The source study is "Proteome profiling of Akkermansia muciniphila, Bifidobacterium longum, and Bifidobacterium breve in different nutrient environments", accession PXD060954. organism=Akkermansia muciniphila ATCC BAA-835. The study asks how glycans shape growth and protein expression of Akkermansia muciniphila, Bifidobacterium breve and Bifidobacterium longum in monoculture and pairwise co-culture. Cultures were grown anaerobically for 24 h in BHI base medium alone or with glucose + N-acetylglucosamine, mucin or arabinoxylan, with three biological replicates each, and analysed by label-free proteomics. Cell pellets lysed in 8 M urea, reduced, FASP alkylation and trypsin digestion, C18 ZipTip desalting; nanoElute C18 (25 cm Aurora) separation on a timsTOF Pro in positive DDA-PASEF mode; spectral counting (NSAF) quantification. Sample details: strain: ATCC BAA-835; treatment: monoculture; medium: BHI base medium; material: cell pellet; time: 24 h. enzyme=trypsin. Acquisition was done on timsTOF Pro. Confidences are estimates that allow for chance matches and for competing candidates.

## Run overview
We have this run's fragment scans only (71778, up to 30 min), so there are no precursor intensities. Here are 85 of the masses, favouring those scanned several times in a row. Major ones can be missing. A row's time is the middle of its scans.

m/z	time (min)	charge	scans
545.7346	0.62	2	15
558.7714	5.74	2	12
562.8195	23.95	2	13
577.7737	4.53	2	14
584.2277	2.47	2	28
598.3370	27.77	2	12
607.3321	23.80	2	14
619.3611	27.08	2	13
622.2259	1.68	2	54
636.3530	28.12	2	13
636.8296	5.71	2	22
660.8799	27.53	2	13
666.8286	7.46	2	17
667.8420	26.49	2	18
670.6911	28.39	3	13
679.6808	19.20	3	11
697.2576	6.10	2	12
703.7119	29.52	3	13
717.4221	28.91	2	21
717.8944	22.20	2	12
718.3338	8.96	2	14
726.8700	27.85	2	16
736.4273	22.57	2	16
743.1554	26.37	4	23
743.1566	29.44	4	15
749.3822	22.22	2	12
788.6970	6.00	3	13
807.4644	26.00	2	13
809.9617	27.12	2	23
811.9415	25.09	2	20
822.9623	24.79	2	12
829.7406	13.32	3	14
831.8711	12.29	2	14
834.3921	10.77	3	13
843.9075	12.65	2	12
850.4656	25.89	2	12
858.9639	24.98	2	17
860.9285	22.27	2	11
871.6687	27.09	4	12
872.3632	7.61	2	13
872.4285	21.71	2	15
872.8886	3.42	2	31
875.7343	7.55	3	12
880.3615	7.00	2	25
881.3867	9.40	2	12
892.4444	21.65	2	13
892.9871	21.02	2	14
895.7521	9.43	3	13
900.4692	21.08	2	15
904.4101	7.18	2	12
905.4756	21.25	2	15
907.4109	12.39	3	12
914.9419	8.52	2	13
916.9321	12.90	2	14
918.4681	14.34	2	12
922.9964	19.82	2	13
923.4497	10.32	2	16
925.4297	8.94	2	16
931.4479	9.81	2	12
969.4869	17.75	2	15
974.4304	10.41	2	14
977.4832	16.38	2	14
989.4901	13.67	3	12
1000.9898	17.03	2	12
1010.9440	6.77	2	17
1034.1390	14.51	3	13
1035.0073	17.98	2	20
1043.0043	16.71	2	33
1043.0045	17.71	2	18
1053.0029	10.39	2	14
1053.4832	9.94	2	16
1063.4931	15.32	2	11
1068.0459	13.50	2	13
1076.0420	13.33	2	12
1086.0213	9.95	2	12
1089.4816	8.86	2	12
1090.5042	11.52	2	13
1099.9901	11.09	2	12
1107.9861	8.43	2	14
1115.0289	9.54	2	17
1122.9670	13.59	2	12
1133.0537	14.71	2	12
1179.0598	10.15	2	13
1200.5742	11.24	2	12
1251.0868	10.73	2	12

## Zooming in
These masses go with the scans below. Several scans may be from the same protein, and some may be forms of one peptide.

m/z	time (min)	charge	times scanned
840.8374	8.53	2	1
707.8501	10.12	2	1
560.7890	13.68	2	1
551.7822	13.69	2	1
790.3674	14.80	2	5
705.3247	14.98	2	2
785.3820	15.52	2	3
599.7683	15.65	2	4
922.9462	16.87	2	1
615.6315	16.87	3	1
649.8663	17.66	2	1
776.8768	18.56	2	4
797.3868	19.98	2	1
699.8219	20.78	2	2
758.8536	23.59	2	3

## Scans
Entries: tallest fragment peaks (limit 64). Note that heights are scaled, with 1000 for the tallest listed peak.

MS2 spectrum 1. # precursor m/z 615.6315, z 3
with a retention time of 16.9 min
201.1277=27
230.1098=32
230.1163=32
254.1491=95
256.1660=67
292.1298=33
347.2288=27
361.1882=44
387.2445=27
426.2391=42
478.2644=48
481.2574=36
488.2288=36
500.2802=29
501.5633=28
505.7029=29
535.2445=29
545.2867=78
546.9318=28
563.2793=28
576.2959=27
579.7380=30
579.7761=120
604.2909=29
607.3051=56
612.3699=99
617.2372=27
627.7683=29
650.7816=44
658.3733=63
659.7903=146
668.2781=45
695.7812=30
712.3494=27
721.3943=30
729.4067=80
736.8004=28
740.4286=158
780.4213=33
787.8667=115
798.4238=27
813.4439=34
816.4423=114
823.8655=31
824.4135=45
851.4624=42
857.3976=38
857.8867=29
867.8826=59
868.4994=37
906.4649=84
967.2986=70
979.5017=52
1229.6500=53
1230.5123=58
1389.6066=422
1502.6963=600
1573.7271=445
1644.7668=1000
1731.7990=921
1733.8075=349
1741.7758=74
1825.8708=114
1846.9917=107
Marked peaks: 347.2288 [y(3)] | 478.2644 [y(4)] | 607.3051 [y(5)] | 906.4649 [y(8)] | 579.7761 [y(10)^2] | 659.7903 [y(11)^2] | 1389.6066 [y(12)] | 1502.6963 [y(13)] | 1573.7271 [y(14)] | 1644.7668 [y(15)] | 1731.7990 [y(16)] | 824.4135 [b(8)] | 650.7816 [y(11)-H2O^2] | 857.3976 [y(16)-H2O^2] | 857.8867 [y(16)-NH3^2] | 254.1491 [b(3)-H2O] | 256.1660 [int. AAL]
Call: LSAALAC(cam)HDADLEMSLK
Estimated probability: 99%

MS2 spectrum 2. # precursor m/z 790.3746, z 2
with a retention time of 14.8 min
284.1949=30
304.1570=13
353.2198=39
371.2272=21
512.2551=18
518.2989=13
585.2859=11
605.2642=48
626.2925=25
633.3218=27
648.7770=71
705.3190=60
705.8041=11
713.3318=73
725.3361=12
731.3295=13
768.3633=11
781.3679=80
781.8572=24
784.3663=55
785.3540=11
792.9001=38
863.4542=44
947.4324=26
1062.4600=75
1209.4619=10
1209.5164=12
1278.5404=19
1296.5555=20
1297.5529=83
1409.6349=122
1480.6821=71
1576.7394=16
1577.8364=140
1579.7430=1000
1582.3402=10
Marked peaks: 304.1570 [y(2)] | 512.2551 [y(4)] | 626.2925 [y(5)] | 713.3318 [y(6)] | 784.3663 [y(7)] | 947.4324 [y(8)] | 1062.4600 [y(9)] | 1209.5164 [y(10)] | 605.2642 [y(10)^2] | 1296.5555 [y(11)] | 648.7770 [y(11)^2] | 1409.6349 [y(12)] | 705.3190 [y(12)^2] | 1480.6821 [y(13)] | 284.1949 [b(3)] | 371.2272 [b(4)] | 518.2989 [b(5)] | 633.3218 [b(6)] | 1278.5404 [y(11)-H2O] | 353.2198 [b(4)-H2O] | 781.3679 [precursor-H2O^2] | 781.8572 [precursor-NH3^2] | 1579.7430 [precursor]
Call: VALSFDYASNHAER
Estimated probability: 99%

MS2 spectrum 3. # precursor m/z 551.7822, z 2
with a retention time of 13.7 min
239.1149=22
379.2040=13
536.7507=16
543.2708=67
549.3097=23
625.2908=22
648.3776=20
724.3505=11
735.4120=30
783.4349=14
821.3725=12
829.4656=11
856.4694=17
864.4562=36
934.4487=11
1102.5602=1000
Marked peaks: 379.2040 [y(3)] | 549.3097 [y(5)] | 648.3776 [y(6)] | 735.4120 [y(7)] | 625.2908 [b(6)] | 724.3505 [b(7)] | 239.1149 [b(2)-H2O] | 543.2708 [precursor-NH3^2] | 1102.5602 [precursor]
Call: QQE(-h2o)SVAVFGR
Estimated probability: 40%

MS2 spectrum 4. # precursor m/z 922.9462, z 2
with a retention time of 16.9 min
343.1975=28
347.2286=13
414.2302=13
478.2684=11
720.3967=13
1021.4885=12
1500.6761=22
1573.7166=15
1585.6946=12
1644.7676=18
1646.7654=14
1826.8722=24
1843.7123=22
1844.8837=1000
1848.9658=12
Same neutral mass as scan 1, at another charge and at about the same time. The peaks in common include that scan's y(3), y(4) and y(15).
Marked peaks: 347.2286 [y(3)] | 478.2684 [y(4)] | 720.3967 [y(6)] | 1021.4885 [y(9)] | 1644.7676 [y(15)] | 343.1975 [b(4)] | 1585.6946 [b(15)] | 1844.8837 [precursor]
Call: LSAALAC(cam)HDADLEMSLK
Estimated probability: 90%

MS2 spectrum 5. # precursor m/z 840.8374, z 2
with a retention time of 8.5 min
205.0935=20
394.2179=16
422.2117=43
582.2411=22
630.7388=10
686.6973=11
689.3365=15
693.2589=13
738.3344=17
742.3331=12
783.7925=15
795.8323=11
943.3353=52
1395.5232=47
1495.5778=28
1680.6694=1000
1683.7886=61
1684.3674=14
Marked peaks: 943.3353 [y(7)] | 1495.5778 [y(12)] | 422.2117 [b(5)] | 582.2411 [b(6)] | 738.3344 [b(8)] | 394.2179 [a(5)] | 1680.6694 [precursor]
Call: GGAVHC(cam)GVC(cam)STC(cam)MER
Estimated probability: 90%

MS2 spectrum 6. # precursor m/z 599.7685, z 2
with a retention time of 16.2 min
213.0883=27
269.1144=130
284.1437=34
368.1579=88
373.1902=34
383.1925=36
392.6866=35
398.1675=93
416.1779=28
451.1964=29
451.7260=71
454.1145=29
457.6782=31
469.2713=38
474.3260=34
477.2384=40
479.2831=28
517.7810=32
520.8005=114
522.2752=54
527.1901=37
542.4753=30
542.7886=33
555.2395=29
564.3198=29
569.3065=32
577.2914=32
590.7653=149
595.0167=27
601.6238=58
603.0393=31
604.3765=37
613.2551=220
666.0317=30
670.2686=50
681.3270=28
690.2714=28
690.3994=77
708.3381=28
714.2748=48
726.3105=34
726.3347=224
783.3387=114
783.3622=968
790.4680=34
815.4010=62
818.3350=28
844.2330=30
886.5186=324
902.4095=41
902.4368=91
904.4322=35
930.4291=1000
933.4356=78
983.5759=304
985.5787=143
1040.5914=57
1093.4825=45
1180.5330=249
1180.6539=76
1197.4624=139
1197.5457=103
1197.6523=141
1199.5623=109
Marked peaks: 269.1144 [y(2)] | 416.1779 [y(3)] | 613.2551 [b(5)] | 726.3347 [b(6)] | 783.3622 [b(7)] | 930.4291 [b(8)] | 1093.4825 [b(9)] | 398.1675 [y(3)-H2O] | 708.3381 [b(6)-H2O] | 373.1902 [a(3)] | 902.4368 [a(8)] | 590.7653 [precursor-H2O^2] | 213.0883 [int. PD] | 368.1579 [int. GFY] | 383.1925 [int. PDIG]
Call: DREPDIGFYS
Estimated probability: 99%

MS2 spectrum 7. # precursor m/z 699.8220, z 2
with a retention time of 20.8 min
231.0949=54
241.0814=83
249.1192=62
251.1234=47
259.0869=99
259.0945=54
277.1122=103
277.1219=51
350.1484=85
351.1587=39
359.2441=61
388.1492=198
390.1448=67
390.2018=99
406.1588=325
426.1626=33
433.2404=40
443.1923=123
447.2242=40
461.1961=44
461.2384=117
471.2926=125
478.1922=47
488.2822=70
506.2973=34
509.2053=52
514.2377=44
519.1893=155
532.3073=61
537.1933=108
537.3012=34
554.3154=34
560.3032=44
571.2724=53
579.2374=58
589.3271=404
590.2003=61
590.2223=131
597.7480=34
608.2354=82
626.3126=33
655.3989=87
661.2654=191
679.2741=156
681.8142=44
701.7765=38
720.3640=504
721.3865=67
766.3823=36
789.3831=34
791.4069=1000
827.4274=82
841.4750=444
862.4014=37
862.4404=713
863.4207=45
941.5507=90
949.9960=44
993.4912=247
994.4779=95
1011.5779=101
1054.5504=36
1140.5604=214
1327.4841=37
Marked peaks: 359.2441 [y(3)] | 488.2822 [y(4)] | 589.3271 [y(5)] | 720.3640 [y(6)] | 791.4069 [y(7)] | 862.4404 [y(8)] | 993.4912 [y(9)] | 1140.5604 [y(10)] | 259.0945 [b(2)] | 406.1588 [b(3)] | 537.1933 [b(4)] | 608.2354 [b(5)] | 679.2741 [b(6)] | 241.0814 [b(2)-H2O] | 388.1492 [b(3)-H2O] | 519.1893 [b(4)-H2O] | 590.2223 [b(5)-H2O] | 661.2654 [b(6)-H2O] | 231.0949 [a(2)] | 509.2053 [a(4)]
Call: EEFMAAMTEAIR
Estimated probability: 99%

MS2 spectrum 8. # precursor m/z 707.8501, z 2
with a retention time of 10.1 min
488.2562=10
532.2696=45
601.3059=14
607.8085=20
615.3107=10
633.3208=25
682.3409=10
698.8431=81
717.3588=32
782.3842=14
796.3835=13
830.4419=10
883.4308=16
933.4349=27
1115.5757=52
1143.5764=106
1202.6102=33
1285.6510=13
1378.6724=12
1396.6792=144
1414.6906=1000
Marked peaks: 532.2696 [y(6)] | 633.3208 [y(7)] | 796.3835 [y(8)] | 933.4349 [y(9)] | 1143.5764 [y(11)] | 607.8085 [y(12)^2] | 1285.6510 [y(13)] | 782.3842 [b(7)] | 883.4308 [b(8)] | 615.3107 [y(7)-H2O] | 601.3059 [b(6)-H2O] | 698.8431 [precursor-H2O^2] | 1414.6906 [precursor]
Call: EAAPLHYTPGSSGK
Estimated probability: 99%

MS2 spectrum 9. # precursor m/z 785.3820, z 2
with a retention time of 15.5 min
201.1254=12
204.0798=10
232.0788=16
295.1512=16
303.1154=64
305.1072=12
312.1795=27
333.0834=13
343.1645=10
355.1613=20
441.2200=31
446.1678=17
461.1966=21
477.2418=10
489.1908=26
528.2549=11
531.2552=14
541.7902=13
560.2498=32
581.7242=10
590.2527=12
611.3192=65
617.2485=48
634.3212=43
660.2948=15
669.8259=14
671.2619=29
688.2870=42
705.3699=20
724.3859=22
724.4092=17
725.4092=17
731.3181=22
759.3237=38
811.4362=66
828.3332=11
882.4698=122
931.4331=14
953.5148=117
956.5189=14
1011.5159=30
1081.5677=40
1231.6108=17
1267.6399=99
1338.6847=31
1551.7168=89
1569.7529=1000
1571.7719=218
Marked peaks: 312.1795 [y(2)] | 441.2200 [y(3)] | 611.3192 [y(5)] | 724.4092 [y(6)] | 811.4362 [y(7)] | 882.4698 [y(8)] | 953.5148 [y(9)] | 1081.5677 [y(10)] | 1267.6399 [y(11)] | 634.3212 [y(11)^2] | 1338.6847 [y(12)] | 705.3699 [y(13)^2] | 232.0788 [b(2)] | 303.1154 [b(3)] | 489.1908 [b(4)] | 617.2485 [b(5)] | 688.2870 [b(6)] | 759.3237 [b(7)] | 295.1512 [y(2)-NH3] | 671.2619 [b(6)-NH3] | 828.3332 [b(8)-H2O] | 204.0798 [a(2)] | 461.1966 [a(4)] | 660.2948 [a(6)] | 1569.7529 [precursor]
Call: C(cam)AAWQAASLGIEHR
Estimated probability: 99%

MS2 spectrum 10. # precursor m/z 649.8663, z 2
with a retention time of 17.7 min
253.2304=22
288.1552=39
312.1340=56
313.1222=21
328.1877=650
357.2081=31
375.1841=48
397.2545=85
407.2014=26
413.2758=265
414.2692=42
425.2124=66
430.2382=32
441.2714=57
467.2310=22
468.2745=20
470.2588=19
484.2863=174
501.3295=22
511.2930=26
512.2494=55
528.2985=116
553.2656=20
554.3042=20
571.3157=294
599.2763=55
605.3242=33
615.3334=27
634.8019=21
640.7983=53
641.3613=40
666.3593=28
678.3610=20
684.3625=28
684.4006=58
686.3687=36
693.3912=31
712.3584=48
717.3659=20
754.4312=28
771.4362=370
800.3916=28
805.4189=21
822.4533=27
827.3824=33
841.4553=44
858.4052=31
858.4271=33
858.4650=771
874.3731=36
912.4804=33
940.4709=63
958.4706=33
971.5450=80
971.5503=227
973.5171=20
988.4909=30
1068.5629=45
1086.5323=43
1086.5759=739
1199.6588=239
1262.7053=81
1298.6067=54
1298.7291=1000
Marked peaks: 397.2545 [y(3)] | 484.2863 [y(4)] | 571.3157 [y(5)] | 684.4006 [y(6)] | 771.4362 [y(7)] | 858.4650 [y(8)] | 971.5503 [y(9)] | 1086.5759 [y(10)] | 1199.6588 [y(11)] | 328.1877 [b(3)] | 441.2714 [b(4)] | 528.2985 [b(5)] | 615.3334 [b(6)] | 1068.5629 [y(10)-H2O] | 413.2758 [a(4)] | 1298.7291 [precursor] | 288.1552 [int. ISS] | 375.1841 [int. SSIS] | 425.2124 [int. ISSH]
Call: VIDISSISSHLK
Estimated probability: 99%

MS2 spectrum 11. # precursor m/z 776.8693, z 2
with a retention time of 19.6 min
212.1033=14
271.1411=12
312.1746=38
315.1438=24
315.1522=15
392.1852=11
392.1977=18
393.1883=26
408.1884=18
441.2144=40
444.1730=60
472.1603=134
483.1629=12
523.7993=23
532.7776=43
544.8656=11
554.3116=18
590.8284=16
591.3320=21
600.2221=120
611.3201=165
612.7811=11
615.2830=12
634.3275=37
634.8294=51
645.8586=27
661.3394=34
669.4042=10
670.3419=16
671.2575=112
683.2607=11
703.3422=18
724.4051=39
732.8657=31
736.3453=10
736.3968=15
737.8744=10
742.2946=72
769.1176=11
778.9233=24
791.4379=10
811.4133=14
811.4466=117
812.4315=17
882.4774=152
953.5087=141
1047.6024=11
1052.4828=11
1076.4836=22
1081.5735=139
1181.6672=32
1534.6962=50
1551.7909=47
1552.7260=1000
Against scan 9, the neutral mass is about 17.03 Da lighter. Recurring here: scan 9's y(3), y(5), y(6), y(7), y(8), y(9), y(10) and y(11)^2. Shifted by that mass: scan 9's b(4) to 472.1603, b(5) to 600.2221, b(6) to 671.2575, b(7) to 742.2946.
Marked peaks: 312.1746 [y(2)] | 441.2144 [y(3)] | 554.3116 [y(4)] | 611.3201 [y(5)] | 724.4051 [y(6)] | 811.4466 [y(7)] | 882.4774 [y(8)] | 953.5087 [y(9)] | 1081.5735 [y(10)] | 634.3275 [y(11)^2] | 472.1603 [b(4)] | 600.2221 [b(5)] | 671.2575 [b(6)] | 742.2946 [b(7)] | 532.7776 [y(10)-NH3^2] | 661.3394 [y(12)-NH3^2] | 1552.7260 [precursor] | 271.1411 [int. QAA] | 315.1438 [int. WQ] | 634.8294 [y(11)^2+i]
Call: C(pyrocam)AAWQAASLGIEHR
Estimated probability: 70%

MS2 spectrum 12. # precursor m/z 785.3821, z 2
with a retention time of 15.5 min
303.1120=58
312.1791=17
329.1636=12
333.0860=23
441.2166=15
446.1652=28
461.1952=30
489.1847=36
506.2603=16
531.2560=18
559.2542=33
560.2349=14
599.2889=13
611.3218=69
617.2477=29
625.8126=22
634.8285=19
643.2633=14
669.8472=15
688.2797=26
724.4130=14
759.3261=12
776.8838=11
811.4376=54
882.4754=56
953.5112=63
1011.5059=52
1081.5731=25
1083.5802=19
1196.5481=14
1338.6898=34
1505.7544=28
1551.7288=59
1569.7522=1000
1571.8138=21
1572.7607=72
The same precursor as scan 9 and at about the same time. Recurring here: scan 9's y(3), y(5), y(6), y(7), y(8), y(9), y(10) and y(12).
Marked peaks: 312.1791 [y(2)] | 441.2166 [y(3)] | 611.3218 [y(5)] | 724.4130 [y(6)] | 811.4376 [y(7)] | 882.4754 [y(8)] | 953.5112 [y(9)] | 1081.5731 [y(10)] | 1338.6898 [y(12)] | 669.8472 [y(12)^2] | 303.1120 [b(3)] | 489.1847 [b(4)] | 617.2477 [b(5)] | 688.2797 [b(6)] | 759.3261 [b(7)] | 625.8126 [y(11)-NH3^2] | 461.1952 [a(4)] | 1569.7522 [precursor]
Call: C(cam)AAWQAASLGIEHR
Estimated probability: 99%

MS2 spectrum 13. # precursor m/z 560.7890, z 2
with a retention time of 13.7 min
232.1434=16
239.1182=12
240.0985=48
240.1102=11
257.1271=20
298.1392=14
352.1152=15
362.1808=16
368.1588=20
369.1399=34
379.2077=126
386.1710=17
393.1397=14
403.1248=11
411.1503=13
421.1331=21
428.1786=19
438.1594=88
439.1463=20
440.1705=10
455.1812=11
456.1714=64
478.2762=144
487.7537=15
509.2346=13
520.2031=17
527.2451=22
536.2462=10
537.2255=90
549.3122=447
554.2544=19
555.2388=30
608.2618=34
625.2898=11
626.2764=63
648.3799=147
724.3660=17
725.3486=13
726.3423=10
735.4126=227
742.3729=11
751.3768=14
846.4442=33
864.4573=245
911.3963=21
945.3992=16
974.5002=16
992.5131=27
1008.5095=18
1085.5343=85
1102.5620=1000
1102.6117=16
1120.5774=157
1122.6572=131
Marked peaks: 232.1434 [y(2)] | 379.2077 [y(3)] | 478.2762 [y(4)] | 549.3122 [y(5)] | 648.3799 [y(6)] | 735.4126 [y(7)] | 864.4573 [y(8)] | 992.5131 [y(9)] | 257.1271 [b(2)] | 386.1710 [b(3)] | 742.3729 [b(7)] | 362.1808 [y(3)-NH3] | 846.4442 [y(8)-H2O] | 974.5002 [y(9)-H2O] | 487.7537 [y(9)-H2O^2] | 240.0985 [b(2)-NH3] | 368.1588 [b(3)-H2O] | 369.1399 [b(3)-NH3] | 455.1812 [b(4)-H2O] | 456.1714 [b(4)-NH3] | 554.2544 [b(5)-H2O] | 555.2388 [b(5)-NH3] | 625.2898 [b(6)-H2O] | 626.2764 [b(6)-NH3] | 724.3660 [b(7)-H2O] | 725.3486 [b(7)-NH3] | 1120.5774 [precursor]
Call: QQESVAVFGR
Estimated probability: 99%

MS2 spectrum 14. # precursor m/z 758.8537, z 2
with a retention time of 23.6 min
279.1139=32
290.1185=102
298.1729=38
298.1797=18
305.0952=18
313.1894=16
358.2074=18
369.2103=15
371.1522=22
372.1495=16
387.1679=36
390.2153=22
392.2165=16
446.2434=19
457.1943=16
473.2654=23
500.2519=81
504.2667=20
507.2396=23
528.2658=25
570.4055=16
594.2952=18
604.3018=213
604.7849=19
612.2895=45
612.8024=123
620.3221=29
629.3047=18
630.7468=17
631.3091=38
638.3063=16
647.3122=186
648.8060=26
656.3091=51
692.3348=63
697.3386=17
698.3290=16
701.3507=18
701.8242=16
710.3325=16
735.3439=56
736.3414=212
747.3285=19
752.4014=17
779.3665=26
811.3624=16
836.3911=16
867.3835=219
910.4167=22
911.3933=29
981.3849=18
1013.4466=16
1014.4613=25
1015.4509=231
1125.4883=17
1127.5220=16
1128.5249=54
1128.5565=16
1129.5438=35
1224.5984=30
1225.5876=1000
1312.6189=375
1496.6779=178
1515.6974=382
Marked peaks: nothing assigned
Call: none found

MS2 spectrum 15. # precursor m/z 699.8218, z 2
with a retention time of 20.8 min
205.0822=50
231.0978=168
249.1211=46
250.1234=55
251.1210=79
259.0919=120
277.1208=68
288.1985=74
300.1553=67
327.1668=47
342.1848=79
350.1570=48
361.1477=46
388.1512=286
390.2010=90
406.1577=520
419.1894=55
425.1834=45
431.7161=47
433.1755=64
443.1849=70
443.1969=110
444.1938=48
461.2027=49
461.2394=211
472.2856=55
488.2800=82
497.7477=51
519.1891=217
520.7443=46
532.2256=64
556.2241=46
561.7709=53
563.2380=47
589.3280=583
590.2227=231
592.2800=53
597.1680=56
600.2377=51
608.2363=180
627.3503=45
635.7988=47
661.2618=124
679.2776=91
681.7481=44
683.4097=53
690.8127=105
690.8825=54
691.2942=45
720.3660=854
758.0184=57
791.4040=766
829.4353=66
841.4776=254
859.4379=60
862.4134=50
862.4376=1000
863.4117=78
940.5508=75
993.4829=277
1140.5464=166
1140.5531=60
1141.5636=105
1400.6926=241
The same precursor as scan 7 and at about the same time. Shared peaks include that scan's b(6), y(4), y(5), y(6), y(7), y(8), y(9) and y(10).
Marked peaks: 288.1985 [y(2)] | 488.2800 [y(4)] | 589.3280 [y(5)] | 720.3660 [y(6)] | 791.4040 [y(7)] | 862.4376 [y(8)] | 993.4829 [y(9)] | 1140.5531 [y(10)] | 259.0919 [b(2)] | 406.1577 [b(3)] | 608.2363 [b(5)] | 679.2776 [b(6)] | 561.7709 [y(10)-H2O^2] | 388.1512 [b(3)-H2O] | 519.1891 [b(4)-H2O] | 590.2227 [b(5)-H2O] | 661.2618 [b(6)-H2O] | 231.0978 [a(2)] | 690.8127 [precursor-H2O^2] | 433.1755 [int. AMTE]
Call: EEFMAAMTEAIR
Estimated probability: 99%

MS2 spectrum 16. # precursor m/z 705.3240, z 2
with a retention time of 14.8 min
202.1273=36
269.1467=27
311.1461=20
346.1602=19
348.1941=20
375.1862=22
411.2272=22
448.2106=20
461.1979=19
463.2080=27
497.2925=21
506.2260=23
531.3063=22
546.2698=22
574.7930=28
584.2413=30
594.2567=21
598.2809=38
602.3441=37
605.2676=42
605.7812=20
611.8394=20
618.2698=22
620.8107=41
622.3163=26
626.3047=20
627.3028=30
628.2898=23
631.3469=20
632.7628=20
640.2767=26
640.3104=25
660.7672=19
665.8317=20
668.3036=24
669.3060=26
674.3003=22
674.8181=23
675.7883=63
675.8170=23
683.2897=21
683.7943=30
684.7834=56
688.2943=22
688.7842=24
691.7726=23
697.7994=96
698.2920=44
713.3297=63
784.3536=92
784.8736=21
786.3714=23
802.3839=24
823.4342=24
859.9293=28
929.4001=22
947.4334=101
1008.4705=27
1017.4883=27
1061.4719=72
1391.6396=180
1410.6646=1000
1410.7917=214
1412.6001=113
Relative to scan 2, this peptide measures about 170.10 Da lighter. Recurring here: that scan's y(5), y(6), y(8) and y(10)^2. Shifted by that mass: scan 2's b(5) to 348.1941 (b(3) here).
Marked peaks: 626.3047 [y(5)] | 713.3297 [y(6)] | 947.4334 [y(8)] | 605.2676 [y(10)^2] | 348.1941 [b(3)] | 784.3536 [b(7)] | 618.2698 [b(11)^2] | 640.2767 [y(11)-NH3^2]
Call: LSFDYASNHAER
Estimated probability: 70%

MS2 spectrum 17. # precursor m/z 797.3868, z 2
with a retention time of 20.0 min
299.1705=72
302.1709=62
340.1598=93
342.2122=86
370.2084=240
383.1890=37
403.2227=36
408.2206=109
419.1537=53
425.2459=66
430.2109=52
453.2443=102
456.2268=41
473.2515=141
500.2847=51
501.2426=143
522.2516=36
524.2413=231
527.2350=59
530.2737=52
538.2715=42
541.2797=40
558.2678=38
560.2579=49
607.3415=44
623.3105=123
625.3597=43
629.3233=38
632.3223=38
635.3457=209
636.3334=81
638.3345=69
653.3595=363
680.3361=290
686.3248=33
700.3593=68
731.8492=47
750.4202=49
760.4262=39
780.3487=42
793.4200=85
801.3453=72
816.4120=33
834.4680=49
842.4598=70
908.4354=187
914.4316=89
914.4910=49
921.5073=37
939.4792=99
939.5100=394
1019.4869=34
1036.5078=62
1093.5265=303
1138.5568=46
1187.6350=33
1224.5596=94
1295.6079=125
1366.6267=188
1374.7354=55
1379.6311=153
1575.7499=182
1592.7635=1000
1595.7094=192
Marked peaks: 524.2413 [y(4)] | 623.3105 [y(5)] | 680.3361 [y(6)] | 793.4200 [y(7)] | 908.4354 [y(8)] | 1036.5078 [y(9)] | 1093.5265 [y(10)] | 1224.5596 [y(11)] | 1295.6079 [y(12)] | 1366.6267 [y(13)] | 299.1705 [b(4)] | 370.2084 [b(5)] | 501.2426 [b(6)] | 558.2678 [b(7)] | 686.3248 [b(8)] | 801.3453 [b(9)] | 914.4316 [b(10)] | 1019.4869 [y(9)-NH3] | 538.2715 [y(10)-H2O^2] | 731.8492 [y(14)-NH3^2] | 342.2122 [a(5)] | 473.2515 [a(6)] | 530.2737 [a(7)]
Call: GGIAAMGQDLGVDFSR
Estimated probability: 99%

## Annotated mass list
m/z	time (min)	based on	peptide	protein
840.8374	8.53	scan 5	GGAVHC(cam)GVC(cam)STC(cam)MER	queC
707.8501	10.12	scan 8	EAAPLHYTPGSSGK	Uncharacterized protein (B2UNN3)
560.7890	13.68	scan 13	QQESVAVFGR	Uncharacterized protein (B2UNN3)
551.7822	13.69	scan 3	QQE(-h2o)SVAVFGR (only a guess)	Uncharacterized protein (B2UNN3), if the peptide is right
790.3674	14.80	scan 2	VALSFDYASNHAER	queC
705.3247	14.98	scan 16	LSFDYASNHAER (uncertain)	queC, if the peptide is right
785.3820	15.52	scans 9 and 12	C(cam)AAWQAASLGIEHR	queC
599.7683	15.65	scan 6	DREPDIGFYS	Uncharacterized protein (B2UNN3)
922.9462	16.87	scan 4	LSAALAC(cam)HDADLEMSLK	Uncharacterized protein (B2UNN3)
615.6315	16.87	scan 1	LSAALAC(cam)HDADLEMSLK	Uncharacterized protein (B2UNN3)
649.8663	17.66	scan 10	VIDISSISSHLK	queC
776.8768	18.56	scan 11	C(pyrocam)AAWQAASLGIEHR (uncertain)	queC, if the peptide is right
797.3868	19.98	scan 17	GGIAAMGQDLGVDFSR	queC
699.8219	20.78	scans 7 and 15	EEFMAAMTEAIR	queC
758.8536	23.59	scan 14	unknown	-

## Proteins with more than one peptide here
- Scans 1, 4, 6, 8 and 13: 4 peptides of Uncharacterized protein (Amuc_1936, B2UNN3). These scans cover residues 8-17, 76-92, 105-118 and 134-143 of its 143 residues. Scan 3 may belong here too.
- Scans 2, 5, 7, 9, 10, 12, 15 and 17: 6 peptides of 7-cyano-7-deazaguanine synthase (queC, B2UN88). These scans cover residues 31-44, 48-73, 138-149, 168-183 and 190-204 of its 223 residues. Scans 11 and 16 may belong here too.